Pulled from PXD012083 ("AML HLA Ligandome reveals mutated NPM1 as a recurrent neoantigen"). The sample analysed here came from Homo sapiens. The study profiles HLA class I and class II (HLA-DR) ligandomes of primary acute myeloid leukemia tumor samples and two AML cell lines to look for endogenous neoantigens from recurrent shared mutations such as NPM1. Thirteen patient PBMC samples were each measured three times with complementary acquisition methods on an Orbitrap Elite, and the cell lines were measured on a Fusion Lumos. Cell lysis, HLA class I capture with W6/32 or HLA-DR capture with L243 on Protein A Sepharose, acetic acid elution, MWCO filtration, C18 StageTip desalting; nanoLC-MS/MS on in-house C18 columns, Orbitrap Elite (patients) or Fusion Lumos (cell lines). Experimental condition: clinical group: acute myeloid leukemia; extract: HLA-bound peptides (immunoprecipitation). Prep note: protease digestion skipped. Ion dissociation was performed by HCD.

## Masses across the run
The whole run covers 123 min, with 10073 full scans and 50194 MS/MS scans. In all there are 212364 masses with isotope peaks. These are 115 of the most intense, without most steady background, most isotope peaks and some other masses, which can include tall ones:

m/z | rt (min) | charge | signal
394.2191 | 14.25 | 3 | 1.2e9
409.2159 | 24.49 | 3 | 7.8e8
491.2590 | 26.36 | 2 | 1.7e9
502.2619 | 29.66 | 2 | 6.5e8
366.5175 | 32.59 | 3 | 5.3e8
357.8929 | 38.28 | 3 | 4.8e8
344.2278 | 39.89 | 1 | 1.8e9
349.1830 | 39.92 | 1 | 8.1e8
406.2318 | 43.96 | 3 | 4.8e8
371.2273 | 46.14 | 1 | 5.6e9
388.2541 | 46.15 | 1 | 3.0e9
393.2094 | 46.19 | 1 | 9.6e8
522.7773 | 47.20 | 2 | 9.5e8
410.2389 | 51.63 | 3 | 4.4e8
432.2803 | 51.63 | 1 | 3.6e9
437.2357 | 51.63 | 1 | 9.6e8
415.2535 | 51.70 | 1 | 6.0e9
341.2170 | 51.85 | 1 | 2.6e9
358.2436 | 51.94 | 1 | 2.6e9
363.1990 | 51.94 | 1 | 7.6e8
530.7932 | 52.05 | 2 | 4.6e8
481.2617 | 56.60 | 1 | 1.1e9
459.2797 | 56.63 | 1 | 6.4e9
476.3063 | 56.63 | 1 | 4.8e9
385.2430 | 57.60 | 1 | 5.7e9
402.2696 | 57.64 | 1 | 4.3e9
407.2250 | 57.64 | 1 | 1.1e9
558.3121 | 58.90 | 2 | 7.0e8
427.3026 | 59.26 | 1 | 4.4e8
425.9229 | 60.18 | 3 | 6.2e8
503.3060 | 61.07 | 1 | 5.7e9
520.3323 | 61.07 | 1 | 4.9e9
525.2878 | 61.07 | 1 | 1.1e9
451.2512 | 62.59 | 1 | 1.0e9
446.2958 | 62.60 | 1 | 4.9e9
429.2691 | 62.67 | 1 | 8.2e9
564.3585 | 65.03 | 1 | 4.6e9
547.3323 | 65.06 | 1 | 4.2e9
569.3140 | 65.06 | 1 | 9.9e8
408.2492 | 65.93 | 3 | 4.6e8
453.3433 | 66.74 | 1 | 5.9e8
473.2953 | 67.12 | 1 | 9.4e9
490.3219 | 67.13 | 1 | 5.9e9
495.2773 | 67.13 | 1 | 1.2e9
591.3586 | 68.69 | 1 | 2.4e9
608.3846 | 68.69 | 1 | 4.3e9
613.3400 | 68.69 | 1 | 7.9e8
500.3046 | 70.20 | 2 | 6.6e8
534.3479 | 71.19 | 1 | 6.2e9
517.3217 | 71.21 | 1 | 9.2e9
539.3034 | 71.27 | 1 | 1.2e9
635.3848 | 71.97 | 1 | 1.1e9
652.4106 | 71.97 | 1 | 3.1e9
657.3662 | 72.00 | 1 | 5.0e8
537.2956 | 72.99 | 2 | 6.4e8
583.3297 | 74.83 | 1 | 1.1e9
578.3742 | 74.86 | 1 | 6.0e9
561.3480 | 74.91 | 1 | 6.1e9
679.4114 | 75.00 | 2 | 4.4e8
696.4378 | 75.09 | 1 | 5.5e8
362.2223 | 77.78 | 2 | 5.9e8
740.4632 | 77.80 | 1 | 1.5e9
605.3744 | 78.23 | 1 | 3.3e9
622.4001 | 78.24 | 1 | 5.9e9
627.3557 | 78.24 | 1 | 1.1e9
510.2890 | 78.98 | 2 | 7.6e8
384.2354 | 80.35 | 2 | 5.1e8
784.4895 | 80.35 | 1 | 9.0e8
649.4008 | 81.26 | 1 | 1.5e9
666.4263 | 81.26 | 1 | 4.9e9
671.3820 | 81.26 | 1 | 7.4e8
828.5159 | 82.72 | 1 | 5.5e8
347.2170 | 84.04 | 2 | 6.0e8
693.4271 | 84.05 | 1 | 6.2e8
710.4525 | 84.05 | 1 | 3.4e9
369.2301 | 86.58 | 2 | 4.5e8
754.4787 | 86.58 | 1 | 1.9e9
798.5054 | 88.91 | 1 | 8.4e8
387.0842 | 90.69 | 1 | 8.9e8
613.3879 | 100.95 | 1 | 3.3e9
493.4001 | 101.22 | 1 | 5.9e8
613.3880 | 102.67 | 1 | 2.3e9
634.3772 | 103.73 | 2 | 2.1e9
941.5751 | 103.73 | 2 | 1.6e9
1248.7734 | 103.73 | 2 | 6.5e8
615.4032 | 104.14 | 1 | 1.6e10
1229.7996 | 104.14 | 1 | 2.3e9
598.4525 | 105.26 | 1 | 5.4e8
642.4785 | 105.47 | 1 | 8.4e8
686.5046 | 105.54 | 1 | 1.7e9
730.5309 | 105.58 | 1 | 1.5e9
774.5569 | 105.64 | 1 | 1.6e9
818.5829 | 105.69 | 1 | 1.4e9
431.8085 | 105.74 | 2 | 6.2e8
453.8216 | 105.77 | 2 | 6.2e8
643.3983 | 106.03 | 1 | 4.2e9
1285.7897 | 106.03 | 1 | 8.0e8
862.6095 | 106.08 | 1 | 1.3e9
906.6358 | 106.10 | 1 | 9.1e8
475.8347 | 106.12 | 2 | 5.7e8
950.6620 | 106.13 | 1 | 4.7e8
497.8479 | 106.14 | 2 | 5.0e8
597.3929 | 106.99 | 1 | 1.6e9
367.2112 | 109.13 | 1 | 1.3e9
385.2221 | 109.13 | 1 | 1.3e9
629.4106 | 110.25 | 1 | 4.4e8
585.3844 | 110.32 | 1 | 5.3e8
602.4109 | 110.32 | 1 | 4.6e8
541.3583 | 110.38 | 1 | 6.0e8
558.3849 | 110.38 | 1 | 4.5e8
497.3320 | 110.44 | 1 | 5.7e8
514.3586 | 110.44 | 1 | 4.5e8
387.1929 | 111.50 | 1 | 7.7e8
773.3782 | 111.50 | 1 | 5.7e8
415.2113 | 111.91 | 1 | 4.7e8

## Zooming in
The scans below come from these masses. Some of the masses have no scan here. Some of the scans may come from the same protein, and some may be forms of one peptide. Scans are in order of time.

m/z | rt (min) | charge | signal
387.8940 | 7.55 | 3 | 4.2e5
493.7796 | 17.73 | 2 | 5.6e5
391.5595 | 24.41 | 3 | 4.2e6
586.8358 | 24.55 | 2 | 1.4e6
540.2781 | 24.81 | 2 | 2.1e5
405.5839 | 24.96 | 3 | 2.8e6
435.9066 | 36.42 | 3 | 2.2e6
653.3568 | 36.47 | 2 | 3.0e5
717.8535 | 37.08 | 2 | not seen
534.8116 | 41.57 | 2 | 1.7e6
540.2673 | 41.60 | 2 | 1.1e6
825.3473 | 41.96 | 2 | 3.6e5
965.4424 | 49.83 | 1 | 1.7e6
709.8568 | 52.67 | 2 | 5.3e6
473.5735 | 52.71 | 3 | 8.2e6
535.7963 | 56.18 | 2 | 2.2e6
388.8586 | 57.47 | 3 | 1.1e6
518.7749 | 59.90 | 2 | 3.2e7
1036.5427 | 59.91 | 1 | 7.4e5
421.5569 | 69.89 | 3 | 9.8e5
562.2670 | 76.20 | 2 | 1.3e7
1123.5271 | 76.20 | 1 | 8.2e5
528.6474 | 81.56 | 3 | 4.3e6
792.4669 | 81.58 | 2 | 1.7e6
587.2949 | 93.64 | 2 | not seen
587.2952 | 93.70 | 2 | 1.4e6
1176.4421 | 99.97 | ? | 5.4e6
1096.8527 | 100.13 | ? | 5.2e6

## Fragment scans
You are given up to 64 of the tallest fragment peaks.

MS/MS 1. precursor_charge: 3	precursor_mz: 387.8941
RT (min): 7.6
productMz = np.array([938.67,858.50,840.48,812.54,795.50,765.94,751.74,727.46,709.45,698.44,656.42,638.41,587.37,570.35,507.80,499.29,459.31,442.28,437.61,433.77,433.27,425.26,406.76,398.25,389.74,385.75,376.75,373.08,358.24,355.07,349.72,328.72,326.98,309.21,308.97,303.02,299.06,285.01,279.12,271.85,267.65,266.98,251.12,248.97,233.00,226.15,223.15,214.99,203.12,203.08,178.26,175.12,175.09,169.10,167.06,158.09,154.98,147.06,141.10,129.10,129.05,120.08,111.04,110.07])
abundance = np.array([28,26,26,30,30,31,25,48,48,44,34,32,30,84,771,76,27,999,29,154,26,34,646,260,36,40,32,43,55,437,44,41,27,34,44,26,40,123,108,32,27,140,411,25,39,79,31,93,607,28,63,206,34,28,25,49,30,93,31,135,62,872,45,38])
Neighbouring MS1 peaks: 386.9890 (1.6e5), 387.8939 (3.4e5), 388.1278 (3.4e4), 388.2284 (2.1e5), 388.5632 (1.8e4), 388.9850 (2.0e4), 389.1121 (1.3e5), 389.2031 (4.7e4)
Interpreted peaks:
120.08,imm. F
141.10,int AP-CO
158.09,y1-NH3+
169.10,int AP
175.09,int MA-CO
175.12,y1+
203.08,int MA
226.15,int PK
251.12,a2+
279.12,b2+
349.72,y5-NH3++
358.24,y5++
398.25,y6-NH3++
406.76,y6++
433.77,y7-NH3++
442.28,y7++
459.31,y3+
499.29,y8-NH3++
507.80,y8++
570.35,y4-NH3+
587.37,y4+
638.41,int PKQKR
698.44,y5-NH3+
795.50,y6-NH3+
Candidate: FMAPKQKRR (0.99)

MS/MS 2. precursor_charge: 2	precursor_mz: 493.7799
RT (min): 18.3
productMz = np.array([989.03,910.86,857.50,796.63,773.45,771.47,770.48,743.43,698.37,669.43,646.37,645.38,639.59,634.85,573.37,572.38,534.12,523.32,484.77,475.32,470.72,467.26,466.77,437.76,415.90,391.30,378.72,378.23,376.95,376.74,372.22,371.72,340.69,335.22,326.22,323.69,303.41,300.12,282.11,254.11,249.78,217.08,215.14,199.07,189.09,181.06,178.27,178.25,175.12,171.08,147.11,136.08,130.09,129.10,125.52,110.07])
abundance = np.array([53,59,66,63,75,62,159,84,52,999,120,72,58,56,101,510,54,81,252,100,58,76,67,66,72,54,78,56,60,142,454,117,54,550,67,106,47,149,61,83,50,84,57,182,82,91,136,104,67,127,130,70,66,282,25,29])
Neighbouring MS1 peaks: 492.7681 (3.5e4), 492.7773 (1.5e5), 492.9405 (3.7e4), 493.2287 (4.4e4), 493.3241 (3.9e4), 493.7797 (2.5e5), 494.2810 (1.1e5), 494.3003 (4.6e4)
Interpreted peaks:
129.10,y1-H2O+
130.09,y1-NH3+
147.11,y1+
189.09,a2+
199.07,b2-H2O+
217.08,b2+
300.12,b3-H2O+
326.22,y6-H2O++
335.22,y6++
376.74,y7-H2O++
475.32,y4+
484.77,precursor-H2O++
523.32,int PPSIK
572.38,y5+
669.43,y6+
770.48,y7+
857.50,y8+
Candidate: ESTPPSIKK (0.99)

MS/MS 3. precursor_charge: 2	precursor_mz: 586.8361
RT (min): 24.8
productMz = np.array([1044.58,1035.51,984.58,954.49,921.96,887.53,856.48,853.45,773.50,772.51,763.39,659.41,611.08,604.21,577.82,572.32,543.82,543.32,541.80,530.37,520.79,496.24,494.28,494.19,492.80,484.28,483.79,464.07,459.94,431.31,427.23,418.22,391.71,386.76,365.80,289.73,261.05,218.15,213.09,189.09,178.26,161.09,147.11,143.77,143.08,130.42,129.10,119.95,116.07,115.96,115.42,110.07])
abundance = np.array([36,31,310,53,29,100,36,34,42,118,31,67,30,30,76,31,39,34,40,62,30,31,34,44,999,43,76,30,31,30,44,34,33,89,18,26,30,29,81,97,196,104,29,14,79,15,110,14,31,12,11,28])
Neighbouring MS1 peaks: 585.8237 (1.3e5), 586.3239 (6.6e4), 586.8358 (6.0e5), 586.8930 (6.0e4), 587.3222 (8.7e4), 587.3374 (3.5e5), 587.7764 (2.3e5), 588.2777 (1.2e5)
Interpreted peaks:
129.10,y1-H2O+
147.11,y1+
161.09,a2+
189.09,b2+
213.09,int PD
386.76,y6++
431.31,y3+
483.79,y8-H2O++
484.28,y8-NH3++
492.80,y8++
496.24,b5-H2O+
530.37,y4+
543.32,y9++
543.82,y9++ 13C
577.82,precursor-H2O++
659.41,y5+
772.51,y6+
887.53,y7+
984.58,y8+
Candidate: STPDLEVRKK (0.99)

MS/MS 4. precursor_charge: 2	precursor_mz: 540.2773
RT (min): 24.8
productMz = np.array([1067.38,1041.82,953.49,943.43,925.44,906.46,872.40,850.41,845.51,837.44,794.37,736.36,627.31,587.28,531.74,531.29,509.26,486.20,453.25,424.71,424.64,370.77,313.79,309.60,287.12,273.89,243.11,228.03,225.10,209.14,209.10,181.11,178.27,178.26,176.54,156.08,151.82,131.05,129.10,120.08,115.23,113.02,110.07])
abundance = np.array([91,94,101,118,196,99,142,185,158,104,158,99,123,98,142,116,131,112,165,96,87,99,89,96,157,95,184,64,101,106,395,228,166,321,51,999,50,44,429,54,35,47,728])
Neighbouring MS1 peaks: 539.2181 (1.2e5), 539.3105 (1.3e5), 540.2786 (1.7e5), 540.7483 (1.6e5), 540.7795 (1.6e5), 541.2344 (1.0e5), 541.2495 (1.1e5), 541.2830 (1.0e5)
Interpreted peaks:
110.07,imm. H
156.08,y1+
225.10,y2-H2O+
243.11,y2+
453.25,y4+
627.31,b6+
736.36,y7+
837.44,b8+
850.41,y8+
906.46,b9-H2O+
Candidate: KTNPADPISH (0.99)

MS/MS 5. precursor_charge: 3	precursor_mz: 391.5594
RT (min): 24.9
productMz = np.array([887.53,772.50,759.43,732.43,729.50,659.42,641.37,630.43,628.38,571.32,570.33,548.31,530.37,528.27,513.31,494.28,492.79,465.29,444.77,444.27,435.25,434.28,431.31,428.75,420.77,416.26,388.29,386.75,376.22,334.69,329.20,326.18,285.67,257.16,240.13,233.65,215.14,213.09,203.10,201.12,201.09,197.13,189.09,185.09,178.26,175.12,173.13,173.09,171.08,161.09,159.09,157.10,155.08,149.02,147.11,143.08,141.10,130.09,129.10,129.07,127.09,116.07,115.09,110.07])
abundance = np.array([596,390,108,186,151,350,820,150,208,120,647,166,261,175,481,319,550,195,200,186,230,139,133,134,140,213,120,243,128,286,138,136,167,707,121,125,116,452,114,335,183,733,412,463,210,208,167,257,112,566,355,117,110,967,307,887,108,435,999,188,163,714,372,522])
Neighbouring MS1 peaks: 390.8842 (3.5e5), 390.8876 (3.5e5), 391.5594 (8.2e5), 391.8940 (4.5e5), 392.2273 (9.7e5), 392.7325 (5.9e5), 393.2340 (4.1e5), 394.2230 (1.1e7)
Same neutral mass as scan 3, in a different charge state and at about the same time. Recurring here: that scan's y1+, y3+, y4+, y5+, y6+, y6++, y7+ and y8++.
Interpreted peaks:
129.10,y1-H2O+
130.09,y1-NH3+
147.11,y1+
161.09,a2+
171.08,b2-H2O+
189.09,b2+
386.75,y6++
431.31,y3+
444.27,y7++
444.77,y7++ 13C
492.79,y8++
513.31,int EVRK
530.37,y4+
659.42,y5+
772.50,y6+
887.53,y7+
Candidate: STPDLEVRKK (0.99)

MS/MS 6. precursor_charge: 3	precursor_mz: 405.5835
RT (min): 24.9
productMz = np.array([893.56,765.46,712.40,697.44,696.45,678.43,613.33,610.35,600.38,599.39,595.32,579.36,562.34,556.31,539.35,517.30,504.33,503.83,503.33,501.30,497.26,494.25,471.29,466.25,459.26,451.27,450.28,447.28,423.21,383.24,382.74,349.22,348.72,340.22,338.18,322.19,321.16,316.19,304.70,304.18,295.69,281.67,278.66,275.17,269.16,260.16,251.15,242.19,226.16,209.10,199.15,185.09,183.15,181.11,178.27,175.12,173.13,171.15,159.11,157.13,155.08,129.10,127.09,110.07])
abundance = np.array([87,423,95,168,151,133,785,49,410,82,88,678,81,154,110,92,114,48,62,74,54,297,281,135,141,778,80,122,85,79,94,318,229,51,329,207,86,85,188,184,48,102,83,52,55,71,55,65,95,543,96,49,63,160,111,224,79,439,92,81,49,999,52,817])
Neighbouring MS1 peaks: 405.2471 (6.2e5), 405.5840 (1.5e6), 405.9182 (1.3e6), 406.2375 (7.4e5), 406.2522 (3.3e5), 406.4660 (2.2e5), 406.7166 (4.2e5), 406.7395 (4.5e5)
Interpreted peaks:
110.07,imm. H
175.12,y1+
181.11,a2+
209.10,b2+
242.19,int IK
260.16,b5-H2O++
269.16,b5++
281.67,y4-NH3++
304.18,b3-H2O+
321.16,y2-NH3+
322.19,b3+
338.18,y2+
382.74,b7++
383.24,y6++
447.28,y7++
450.28,b4+
451.27,y3+
503.83,y8++
539.35,y9++
562.34,y4-NH3+
579.36,y4+
678.43,y5+
765.46,y6+
893.56,y7+
Candidate: HAIKSVKIYR (0.99)

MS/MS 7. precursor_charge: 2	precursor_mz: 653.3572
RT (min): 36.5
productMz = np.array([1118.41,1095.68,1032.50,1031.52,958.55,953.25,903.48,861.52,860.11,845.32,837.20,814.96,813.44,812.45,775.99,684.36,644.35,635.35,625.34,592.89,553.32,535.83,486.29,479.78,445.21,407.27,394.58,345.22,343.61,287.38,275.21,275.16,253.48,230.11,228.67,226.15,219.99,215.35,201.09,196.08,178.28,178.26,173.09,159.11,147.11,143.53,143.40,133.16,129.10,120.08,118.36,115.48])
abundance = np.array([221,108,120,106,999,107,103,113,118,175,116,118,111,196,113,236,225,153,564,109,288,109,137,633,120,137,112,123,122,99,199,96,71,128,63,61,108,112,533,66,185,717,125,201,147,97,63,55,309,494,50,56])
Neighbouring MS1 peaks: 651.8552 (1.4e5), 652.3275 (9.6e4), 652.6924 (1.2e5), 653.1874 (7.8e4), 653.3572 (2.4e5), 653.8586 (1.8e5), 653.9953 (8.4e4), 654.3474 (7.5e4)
Interpreted peaks:
120.08,imm. F
129.10,y1-H2O+
147.11,y1+
173.09,a2+
201.09,b2+
275.21,y2+
445.21,b4+
479.78,y8++
486.29,y4-NH3+
553.32,y9++
644.35,precursor-H2O++
861.52,y7+
958.55,y8+
1031.52,b9+
Candidate: EAFPETKLDKK (0.98)

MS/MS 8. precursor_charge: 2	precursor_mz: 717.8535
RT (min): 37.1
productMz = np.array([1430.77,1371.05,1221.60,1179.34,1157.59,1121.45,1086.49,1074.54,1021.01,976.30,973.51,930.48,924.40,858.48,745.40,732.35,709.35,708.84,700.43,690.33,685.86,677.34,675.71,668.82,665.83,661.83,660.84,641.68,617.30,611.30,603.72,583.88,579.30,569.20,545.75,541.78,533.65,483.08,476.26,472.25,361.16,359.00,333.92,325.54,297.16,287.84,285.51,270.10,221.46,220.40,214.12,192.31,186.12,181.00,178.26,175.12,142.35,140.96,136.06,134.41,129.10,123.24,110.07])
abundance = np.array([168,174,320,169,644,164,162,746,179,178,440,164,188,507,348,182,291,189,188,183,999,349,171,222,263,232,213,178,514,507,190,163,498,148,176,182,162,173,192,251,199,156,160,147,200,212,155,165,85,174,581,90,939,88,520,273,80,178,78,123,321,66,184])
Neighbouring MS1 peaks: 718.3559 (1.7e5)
Interpreted peaks:
175.12,y1+
186.12,a2+
214.12,b2+
297.16,b3-CH4SO+
361.16,b3+
579.30,y10-CH4SO++
611.30,y10++
617.30,y5+
660.84,y11++
685.86,precursor-CH4SO++
708.84,precursor-H2O++
709.35,precursor-NH3++
745.40,y6+
858.48,y7+
973.51,y8+
1074.54,y9+
1157.59,y10-CH4SO+
1221.60,y10+
Candidate: NVM(ox)TDLKNAQER (0.99)

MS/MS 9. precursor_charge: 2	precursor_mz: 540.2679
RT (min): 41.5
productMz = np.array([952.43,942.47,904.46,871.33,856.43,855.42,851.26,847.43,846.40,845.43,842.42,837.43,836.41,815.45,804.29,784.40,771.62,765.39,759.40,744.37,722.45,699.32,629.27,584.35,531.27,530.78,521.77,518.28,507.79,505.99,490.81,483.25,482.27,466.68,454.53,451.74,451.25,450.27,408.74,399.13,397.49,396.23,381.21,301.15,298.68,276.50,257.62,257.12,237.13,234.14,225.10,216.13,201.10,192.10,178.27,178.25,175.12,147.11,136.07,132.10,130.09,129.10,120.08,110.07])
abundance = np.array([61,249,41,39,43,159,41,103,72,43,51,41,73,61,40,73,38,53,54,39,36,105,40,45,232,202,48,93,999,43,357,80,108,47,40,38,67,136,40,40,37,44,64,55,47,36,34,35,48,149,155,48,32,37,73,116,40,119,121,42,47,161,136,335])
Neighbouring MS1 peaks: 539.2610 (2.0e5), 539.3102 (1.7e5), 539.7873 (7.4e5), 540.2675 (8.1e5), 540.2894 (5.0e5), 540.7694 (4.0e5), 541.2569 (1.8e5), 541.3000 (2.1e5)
Interpreted peaks:
110.07,imm. H
120.08,imm. F
129.10,y1-H2O+
130.09,y1-NH3+
147.11,y1+
216.13,y2-H2O+
225.10,b2+
234.14,y2+
257.12,int GQA
381.21,y3+
531.27,precursor-H2O++
699.32,b7+
784.40,y7+
837.43,y8-H2O+
846.40,b8+
942.47,y9+
Candidate: HSAFGQAFSK (0.99)

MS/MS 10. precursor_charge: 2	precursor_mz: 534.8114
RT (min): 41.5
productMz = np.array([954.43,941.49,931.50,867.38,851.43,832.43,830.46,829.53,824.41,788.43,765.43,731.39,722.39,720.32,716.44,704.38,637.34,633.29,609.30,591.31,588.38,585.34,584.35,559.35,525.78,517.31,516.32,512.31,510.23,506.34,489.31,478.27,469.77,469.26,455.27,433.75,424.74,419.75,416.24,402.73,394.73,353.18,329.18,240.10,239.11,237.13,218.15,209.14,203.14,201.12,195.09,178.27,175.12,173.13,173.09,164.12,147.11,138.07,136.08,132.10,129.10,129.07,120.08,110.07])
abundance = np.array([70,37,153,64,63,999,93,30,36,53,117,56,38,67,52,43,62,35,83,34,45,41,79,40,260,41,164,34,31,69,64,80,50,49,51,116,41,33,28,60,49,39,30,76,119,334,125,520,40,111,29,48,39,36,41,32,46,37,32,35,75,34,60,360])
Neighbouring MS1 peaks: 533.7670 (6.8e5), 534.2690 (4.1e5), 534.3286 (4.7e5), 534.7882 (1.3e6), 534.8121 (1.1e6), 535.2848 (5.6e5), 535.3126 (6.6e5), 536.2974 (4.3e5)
Interpreted peaks:
132.10,y1+
203.14,y2+
240.10,b2+
353.18,b3+
424.74,b7-H2O++
433.75,b7++
469.26,b8++
469.77,b8++ 13C
588.38,y5+
637.34,b5+
716.44,y6+
765.43,b6+
829.53,y7+
Candidate: (pyro)-QQLQRKTAL (0.90)

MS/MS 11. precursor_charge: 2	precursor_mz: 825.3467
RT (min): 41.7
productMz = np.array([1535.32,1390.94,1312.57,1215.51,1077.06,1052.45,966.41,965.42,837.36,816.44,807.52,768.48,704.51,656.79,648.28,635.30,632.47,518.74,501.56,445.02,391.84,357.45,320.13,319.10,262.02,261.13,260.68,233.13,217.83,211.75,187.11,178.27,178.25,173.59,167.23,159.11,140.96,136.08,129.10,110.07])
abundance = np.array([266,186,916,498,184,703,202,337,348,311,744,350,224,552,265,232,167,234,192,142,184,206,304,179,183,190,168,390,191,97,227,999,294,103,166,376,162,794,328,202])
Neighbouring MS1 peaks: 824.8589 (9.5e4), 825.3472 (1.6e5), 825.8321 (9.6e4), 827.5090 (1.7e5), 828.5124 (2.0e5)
Interpreted peaks:
136.08,imm. Y
320.13,b3-H2O+
635.30,y5+
648.28,y11-NH3++
656.79,y11++
837.36,y7+
965.42,y8+
1052.45,y9+
1215.51,y10+
1312.57,y11+
Candidate: SSYPYSQSDQSMNR (0.90)

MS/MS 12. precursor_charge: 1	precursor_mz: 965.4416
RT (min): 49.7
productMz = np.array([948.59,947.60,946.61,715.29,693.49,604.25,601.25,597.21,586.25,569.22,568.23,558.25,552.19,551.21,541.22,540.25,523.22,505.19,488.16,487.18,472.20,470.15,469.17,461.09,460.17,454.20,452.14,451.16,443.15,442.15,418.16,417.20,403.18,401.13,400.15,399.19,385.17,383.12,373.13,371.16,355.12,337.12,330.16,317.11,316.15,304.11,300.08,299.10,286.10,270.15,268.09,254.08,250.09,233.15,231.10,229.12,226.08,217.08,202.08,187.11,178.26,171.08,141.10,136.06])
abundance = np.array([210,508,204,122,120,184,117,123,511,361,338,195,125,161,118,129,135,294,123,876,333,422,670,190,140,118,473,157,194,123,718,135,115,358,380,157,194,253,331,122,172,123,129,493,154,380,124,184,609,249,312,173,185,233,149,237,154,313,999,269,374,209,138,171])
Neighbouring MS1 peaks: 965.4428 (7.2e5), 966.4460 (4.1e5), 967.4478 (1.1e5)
Interpreted peaks:
202.08,b2+
233.15,y2+
286.10,int SDT-H2O
304.11,int SDT
316.15,int SVE
317.11,b3+
330.16,int VET
400.15,b4-H2O+
401.13,b4-NH3+
403.18,int DTSV
417.20,int TSVE
418.16,b4+
487.18,b5-H2O+
488.16,b5-NH3+
505.19,b5+
586.25,b6-H2O+
604.25,b6+
715.29,b7-H2O+
Candidate: NSDTSVETL (0.99)

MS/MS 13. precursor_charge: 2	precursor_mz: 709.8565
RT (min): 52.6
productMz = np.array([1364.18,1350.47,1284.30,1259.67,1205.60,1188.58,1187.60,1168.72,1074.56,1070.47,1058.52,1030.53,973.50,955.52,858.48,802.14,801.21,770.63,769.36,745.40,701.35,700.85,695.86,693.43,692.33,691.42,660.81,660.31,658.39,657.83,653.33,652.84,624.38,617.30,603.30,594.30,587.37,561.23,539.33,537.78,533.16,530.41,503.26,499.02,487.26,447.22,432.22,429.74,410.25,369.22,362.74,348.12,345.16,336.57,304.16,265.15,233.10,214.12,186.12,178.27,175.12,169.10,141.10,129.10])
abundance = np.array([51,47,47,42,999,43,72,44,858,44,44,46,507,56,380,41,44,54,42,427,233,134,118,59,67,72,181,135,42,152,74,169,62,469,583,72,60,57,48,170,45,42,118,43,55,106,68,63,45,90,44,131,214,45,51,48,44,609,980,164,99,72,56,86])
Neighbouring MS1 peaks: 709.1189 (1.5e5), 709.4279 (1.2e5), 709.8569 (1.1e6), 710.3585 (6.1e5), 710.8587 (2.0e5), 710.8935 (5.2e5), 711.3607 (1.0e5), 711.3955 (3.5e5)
Against scan 8, this peptide measures about 15.99 Da lighter. The peaks in common include that scan's b2+, y1+, y5+, y6+, y7+, y8+ and y9+. Moved by the same mass, divided by the ion's charge: scan 8's b3+ to 345.16, y10+ to 1205.60, y10++ to 603.30, y11++ to 652.84.
Interpreted peaks:
175.12,y1+
186.12,a2+
214.12,b2+
233.10,int MT
304.16,y2+
345.16,b3+
348.12,int MTD
429.74,y7++
432.22,y3+
487.26,y8++
503.26,y4+
537.78,y9++
561.23,b5+
594.30,y10-H2O++
603.30,y10++
617.30,y5+
652.84,y11++
700.85,precursor-H2O++
701.35,precursor-NH3++
745.40,y6+
858.48,y7+
973.50,y8+
1074.56,y9+
1187.60,y10-H2O+
1188.58,y10-NH3+
1205.60,y10+
Candidate: NVMTDLKNAQER (0.99)

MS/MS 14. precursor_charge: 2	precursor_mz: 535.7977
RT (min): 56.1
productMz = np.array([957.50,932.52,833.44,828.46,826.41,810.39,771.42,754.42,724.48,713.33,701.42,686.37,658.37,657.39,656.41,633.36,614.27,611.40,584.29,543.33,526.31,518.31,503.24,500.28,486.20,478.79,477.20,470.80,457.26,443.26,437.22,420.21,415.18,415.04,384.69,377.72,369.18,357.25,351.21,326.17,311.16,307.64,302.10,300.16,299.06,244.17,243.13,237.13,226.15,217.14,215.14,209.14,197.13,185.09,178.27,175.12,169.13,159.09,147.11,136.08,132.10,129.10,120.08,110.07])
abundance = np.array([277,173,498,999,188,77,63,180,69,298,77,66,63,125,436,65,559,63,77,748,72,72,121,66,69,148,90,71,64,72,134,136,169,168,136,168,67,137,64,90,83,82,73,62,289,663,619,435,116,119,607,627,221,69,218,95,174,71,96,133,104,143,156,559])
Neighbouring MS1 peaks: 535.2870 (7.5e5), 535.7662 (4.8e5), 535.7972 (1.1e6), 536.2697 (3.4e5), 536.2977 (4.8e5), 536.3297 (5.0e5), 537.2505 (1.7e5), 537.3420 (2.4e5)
Interpreted peaks:
175.12,y1+
215.14,a2+
243.13,b2+
300.16,b3+
302.10,int EGD
326.17,int DLP
415.18,b4+
543.33,y5+
656.41,y6+
828.46,y8+
957.50,y9+
Candidate: LEGDLPISAR (0.99)
Further peaks fit a co-eluting peptide: HVAEFELPK (2+), giving y1+ 147.11, b2+ 237.13, y2+ 244.17, y3+ 357.25, b4+ 437.22, b5+ 584.29, y5+ 633.36, b6+ 713.33, b7+ 826.41, y7+ 833.44

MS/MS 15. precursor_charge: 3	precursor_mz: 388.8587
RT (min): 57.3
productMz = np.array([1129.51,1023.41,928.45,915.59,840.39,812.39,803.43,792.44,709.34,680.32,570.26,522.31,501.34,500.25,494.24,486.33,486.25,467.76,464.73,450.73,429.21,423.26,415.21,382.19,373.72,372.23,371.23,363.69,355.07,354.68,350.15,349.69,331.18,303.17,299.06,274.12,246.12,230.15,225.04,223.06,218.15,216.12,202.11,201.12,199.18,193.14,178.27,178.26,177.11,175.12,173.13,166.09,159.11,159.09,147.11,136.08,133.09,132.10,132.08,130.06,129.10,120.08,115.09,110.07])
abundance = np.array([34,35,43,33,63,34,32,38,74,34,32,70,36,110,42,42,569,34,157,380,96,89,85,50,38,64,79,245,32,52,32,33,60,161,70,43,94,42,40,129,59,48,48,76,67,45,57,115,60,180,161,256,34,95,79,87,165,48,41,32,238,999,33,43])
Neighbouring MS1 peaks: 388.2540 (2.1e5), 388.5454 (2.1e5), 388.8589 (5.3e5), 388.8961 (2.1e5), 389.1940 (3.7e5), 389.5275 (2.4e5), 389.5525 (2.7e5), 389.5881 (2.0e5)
Interpreted peaks:
120.08,imm. F
136.08,imm. Y
166.09,y1+
354.68,b5-H2O++
363.69,b5++
429.21,b6++
464.73,b7++
500.25,b8++
709.34,b5-NH3+
840.39,b6-NH3+
928.45,b7+
Candidate: SRYYRMAAF (0.98)

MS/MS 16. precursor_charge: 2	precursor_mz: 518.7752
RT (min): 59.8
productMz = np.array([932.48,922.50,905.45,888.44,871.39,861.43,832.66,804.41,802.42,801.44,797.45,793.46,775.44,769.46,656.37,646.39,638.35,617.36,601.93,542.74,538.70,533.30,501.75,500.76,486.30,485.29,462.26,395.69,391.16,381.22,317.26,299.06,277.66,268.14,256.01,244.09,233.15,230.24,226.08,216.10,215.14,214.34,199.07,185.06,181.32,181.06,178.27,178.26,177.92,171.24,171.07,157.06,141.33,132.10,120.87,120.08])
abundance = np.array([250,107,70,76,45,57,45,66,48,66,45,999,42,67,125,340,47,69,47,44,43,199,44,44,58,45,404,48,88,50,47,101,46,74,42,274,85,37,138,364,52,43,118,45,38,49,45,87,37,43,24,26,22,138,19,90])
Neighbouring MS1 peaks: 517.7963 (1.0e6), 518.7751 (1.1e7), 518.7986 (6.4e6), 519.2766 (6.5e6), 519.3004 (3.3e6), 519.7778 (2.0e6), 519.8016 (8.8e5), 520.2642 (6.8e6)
Interpreted peaks:
120.08,imm. F
132.10,y1+
215.14,y2-H2O+
216.10,a2+
226.08,b2-H2O+
233.15,y2+
244.09,b2+
391.16,b3+
533.30,y5+
646.39,y6+
775.44,y7-H2O+
793.46,y7+
804.41,b7+
905.45,b8+
922.50,y8+
Candidate: NEFIRGSTL (0.99)

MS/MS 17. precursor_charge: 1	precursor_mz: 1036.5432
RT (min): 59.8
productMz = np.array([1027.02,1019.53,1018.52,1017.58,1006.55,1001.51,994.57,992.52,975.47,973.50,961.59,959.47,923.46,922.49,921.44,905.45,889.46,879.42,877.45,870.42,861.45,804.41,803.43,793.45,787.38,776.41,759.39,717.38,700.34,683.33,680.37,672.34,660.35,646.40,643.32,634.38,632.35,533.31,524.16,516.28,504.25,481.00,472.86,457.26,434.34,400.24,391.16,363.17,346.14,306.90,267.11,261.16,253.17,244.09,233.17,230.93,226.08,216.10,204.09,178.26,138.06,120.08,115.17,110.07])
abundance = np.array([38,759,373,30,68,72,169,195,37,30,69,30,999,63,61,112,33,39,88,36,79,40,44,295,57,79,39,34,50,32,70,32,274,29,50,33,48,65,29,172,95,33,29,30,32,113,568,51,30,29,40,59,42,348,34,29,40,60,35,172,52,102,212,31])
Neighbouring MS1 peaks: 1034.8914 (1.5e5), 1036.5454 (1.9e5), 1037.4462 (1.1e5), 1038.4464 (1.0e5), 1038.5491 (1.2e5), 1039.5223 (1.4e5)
Same neutral mass as scan 16, at another charge and at about the same time. Recurring here: scan 16's b2+, b3+, b7+, b8+, y5+, y6+, y7+ and y8+.
Interpreted peaks:
120.08,imm. F
216.10,a2+
233.17,int FI-CO
244.09,b2+
261.16,int FI
363.17,a3+
391.16,b3+
504.25,b4+
516.28,y5-NH3+
533.31,y5+
632.35,a5+
643.32,b5-NH3+
646.40,y6+
660.35,b5+
700.34,b6-NH3+
717.38,b6+
787.38,b7-NH3+
793.45,y7+
804.41,b7+
877.45,a8+
905.45,b8+
922.49,y8+
1018.52,precursor-H2O+
1019.53,precursor-NH3+
Candidate: NEFIRGSTL (0.99)

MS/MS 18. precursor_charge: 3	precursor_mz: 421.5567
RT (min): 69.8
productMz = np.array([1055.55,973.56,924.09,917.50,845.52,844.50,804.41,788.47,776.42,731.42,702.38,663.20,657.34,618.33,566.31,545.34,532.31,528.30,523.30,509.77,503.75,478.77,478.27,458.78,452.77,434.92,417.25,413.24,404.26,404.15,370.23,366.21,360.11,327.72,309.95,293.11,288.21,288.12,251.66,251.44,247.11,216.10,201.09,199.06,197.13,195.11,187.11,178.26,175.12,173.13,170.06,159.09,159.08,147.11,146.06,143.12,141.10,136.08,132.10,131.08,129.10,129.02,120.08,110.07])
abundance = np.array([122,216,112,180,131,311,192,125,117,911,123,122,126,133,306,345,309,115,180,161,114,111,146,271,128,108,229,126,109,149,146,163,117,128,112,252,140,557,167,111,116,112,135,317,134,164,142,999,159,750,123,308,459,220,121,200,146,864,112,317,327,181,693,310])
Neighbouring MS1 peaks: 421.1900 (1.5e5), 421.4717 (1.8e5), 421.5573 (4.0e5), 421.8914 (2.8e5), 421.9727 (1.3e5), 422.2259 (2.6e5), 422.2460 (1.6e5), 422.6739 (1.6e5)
Interpreted peaks:
132.10,y1+
159.09,imm. W
288.12,int SAE
288.21,y2+
366.21,y5++
417.25,y3+
478.27,y7-H2O++
478.77,y7-NH3++
545.34,y4+
566.31,y9++
731.42,y5+
844.50,y6+
973.56,y7+
Candidate: MSAELWKERL (0.99)

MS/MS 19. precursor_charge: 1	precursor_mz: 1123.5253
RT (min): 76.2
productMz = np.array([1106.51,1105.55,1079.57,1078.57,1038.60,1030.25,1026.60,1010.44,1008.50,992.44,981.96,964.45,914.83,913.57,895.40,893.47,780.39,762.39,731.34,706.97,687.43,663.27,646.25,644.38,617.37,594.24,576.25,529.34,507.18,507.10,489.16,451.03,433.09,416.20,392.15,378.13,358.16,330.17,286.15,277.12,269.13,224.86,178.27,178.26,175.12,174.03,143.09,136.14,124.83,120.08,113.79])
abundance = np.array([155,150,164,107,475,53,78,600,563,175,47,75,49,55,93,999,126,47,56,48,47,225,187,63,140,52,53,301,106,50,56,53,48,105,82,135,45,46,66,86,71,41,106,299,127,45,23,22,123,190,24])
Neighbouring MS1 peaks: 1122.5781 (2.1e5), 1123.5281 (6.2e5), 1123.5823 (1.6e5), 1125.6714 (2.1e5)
Interpreted peaks:
120.08,imm. F
277.12,int FE
286.15,int ER
330.17,y3-H2O+
378.13,b3+
392.15,int DFE
489.16,b4-H2O+
507.18,b4+
617.37,y5+
646.25,b5-NH3+
663.27,b5+
893.47,y7+
964.45,a8+
992.44,b8+
1008.50,y8+
1106.51,precursor-NH3+
Candidate: DDFERISEL (0.99)

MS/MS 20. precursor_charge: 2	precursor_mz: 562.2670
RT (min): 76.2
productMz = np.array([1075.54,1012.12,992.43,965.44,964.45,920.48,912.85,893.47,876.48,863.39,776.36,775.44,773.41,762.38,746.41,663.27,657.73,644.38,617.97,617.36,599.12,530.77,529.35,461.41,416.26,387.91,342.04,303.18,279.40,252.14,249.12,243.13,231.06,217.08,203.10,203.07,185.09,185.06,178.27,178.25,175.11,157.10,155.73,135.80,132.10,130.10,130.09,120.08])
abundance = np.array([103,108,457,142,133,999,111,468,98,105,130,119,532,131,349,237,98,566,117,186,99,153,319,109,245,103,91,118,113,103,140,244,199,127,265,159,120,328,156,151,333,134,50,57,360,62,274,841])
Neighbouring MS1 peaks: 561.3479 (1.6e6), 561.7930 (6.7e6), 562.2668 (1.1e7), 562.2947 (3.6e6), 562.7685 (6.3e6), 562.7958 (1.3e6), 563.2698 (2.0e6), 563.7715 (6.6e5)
Same neutral mass as scan 19, in a different charge state and at about the same time. Recurring here: that scan's b5+, b8+, y5+ and y7+.
Interpreted peaks:
120.08,imm. F
132.10,y1+
203.07,a2+
231.06,b2+
243.13,y2-H2O+
617.36,y5+
663.27,b5+
746.41,y6+
776.36,b6+
863.39,b7+
893.47,y7+
992.43,b8+
Candidate: DDFERISEL (0.99)
Further peaks fit a co-eluting peptide: TTFEDLIQR (2+), giving b2+ 203.10, y2+ 303.18, y3+ 416.26, y4+ 529.35, y6+ 773.41, y7+ 920.48

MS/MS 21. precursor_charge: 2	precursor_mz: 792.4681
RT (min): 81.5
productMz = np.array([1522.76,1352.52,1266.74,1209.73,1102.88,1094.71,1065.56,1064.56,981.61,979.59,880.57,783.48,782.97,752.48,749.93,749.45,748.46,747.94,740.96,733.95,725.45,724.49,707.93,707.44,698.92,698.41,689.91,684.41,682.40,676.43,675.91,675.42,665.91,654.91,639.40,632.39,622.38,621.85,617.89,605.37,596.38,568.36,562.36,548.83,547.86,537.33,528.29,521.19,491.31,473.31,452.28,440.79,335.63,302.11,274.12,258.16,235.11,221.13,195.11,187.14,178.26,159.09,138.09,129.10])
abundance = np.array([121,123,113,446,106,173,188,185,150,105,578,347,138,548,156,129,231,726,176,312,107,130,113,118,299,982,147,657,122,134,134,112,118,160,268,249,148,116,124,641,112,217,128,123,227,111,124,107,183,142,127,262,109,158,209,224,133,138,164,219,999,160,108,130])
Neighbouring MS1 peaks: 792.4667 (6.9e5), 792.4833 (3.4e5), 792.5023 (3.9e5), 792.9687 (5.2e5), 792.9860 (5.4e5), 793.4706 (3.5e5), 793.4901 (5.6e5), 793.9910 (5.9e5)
Interpreted peaks:
159.09,imm. W
274.12,int DW-CO
302.11,int DW
440.79,b8++
491.31,b9++
547.86,b10++
568.36,b5+
605.37,b11++
639.40,b6+
689.91,b12-NH3++
698.41,b12++
698.92,y12-NH3++
707.44,y12++
747.94,b13++
752.48,b7+
880.57,b8+
981.61,b9+
1094.71,b10+
1209.73,b11+
Candidate: (ac)-AGRKLALKTIDWVA (0.98)

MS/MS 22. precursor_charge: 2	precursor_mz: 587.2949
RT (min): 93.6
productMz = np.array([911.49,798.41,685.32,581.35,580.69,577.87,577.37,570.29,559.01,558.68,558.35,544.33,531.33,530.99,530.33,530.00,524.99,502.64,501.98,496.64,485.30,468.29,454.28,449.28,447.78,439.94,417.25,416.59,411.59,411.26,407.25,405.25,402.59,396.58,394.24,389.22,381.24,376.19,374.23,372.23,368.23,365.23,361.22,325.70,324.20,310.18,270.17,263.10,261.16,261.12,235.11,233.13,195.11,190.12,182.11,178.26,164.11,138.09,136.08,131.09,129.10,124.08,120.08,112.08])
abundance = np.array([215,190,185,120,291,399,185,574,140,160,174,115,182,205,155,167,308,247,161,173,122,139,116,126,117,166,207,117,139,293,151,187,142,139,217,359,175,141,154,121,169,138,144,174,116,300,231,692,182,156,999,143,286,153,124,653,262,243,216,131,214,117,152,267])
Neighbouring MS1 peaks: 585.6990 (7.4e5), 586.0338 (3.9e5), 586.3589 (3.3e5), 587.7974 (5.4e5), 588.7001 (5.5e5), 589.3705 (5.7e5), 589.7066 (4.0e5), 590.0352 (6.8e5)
Interpreted peaks:
120.08,imm. F
136.08,imm. Y
235.11,a2+
263.10,b2+
310.18,y2+
376.19,b3+
389.22,int PYK
570.29,y4+
685.32,y5+
798.41,y6+
911.49,y7+
Candidate: DFLLDPYKY (0.99)

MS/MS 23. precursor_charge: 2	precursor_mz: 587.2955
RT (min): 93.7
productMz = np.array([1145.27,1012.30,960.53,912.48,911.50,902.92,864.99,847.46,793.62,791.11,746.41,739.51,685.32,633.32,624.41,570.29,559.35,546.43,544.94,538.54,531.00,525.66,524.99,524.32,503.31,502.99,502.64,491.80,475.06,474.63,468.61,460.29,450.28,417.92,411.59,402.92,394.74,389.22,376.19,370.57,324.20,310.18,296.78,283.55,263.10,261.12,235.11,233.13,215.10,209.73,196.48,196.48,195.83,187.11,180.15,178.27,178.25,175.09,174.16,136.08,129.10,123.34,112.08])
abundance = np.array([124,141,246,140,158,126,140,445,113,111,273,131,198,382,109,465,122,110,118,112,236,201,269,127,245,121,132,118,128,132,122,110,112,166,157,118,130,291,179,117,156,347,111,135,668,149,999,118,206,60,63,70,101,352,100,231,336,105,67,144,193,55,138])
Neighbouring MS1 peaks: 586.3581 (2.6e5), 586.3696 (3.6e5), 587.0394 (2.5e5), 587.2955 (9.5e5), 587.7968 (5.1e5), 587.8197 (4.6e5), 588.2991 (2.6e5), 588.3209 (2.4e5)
The same precursor as scan 22 and at about the same time. Recurring here: scan 22's b2+, b3+, y2+, y4+, y5+ and y7+.
Interpreted peaks:
136.08,imm. Y
235.11,a2+
263.10,b2+
310.18,y2+
376.19,b3+
389.22,int PYK
570.29,y4+
685.32,y5+
911.50,y7+
Candidate: DFLLDPYKY (0.98)

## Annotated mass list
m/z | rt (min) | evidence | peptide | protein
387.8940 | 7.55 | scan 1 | FMAPKQKRR | BAZ1B
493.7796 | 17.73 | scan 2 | ESTPPSIKK | BAG4
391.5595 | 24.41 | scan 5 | STPDLEVRKK | COPB1
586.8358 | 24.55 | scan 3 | STPDLEVRKK | COPB1
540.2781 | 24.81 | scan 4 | KTNPADPISH | CPAP
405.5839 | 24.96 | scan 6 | HAIKSVKIYR | COPB1
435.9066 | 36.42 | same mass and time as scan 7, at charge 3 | EAFPETKLDKK | ATP5PD
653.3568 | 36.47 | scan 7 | EAFPETKLDKK | ATP5PD
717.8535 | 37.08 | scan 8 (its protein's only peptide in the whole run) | NVM(ox)TDLKNAQER | TMEM18 (rests on one peptide)
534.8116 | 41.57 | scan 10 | (pyro)-QQLQRKTAL | CPAP
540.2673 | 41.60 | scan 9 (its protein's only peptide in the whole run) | HSAFGQAFSK | TTI2 (rests on one peptide)
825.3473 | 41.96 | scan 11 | SSYPYSQSDQSMNR | BAG4
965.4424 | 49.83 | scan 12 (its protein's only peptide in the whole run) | NSDTSVETL | ARHGAP15 (rests on one peptide)
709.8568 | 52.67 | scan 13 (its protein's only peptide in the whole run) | NVMTDLKNAQER | TMEM18 (rests on one peptide)
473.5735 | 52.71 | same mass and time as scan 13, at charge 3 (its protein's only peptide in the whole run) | NVMTDLKNAQER | TMEM18 (rests on one peptide)
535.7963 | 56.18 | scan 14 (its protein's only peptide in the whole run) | LEGDLPISAR | PPP1R15B (rests on one peptide)
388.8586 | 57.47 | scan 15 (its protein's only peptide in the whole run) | SRYYRMAAF | SLC27A1 (rests on one peptide)
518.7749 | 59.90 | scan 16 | NEFIRGSTL | COPB1
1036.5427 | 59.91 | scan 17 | NEFIRGSTL | COPB1
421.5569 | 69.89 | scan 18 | MSAELWKERL | BAZ1B
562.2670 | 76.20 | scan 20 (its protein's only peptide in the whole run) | DDFERISEL | MAP2K2 (rests on one peptide)
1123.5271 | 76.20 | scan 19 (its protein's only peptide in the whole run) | DDFERISEL | MAP2K2 (rests on one peptide)
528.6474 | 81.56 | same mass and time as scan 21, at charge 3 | (ac)-AGRKLALKTIDWVA | ATP5PD
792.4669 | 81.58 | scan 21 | (ac)-AGRKLALKTIDWVA | ATP5PD
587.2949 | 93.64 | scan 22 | DFLLDPYKY | BAZ1B
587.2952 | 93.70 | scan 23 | DFLLDPYKY | BAZ1B
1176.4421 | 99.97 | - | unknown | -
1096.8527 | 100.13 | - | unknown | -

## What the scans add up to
- Scans 1, 18, 22 and 23: 3 peptides of Tyrosine-protein kinase BAZ1B (BAZ1B, Q9UIG0). These scans cover residues 290-298, 772-781 and 1112-1120 of its 1483 residues.
- Scans 2 and 11: 2 peptides of BAG family molecular chaperone regulator 4 (BAG4, O95429). These scans cover residues 298-311 and 374-382 of its 457 residues.
- Scans 3, 5, 6, 16 and 17: 3 peptides of Coatomer subunit beta (COPB1, P53618). These scans cover residues 113-121, 330-339 and 447-456 of its 953 residues.
- Scans 4 and 10: 2 peptides of Centrosomal P4.1-associated protein (CPAP, Q9HC77). These scans cover residues 418-426 and 624-633 of its 1338 residues.
- Scans 7 and 21: 2 peptides of ATP synthase peripheral stalk subunit d, mitochondrial (ATP5PD, O75947). These scans cover residues 2-15 and 138-148 of its 161 residues.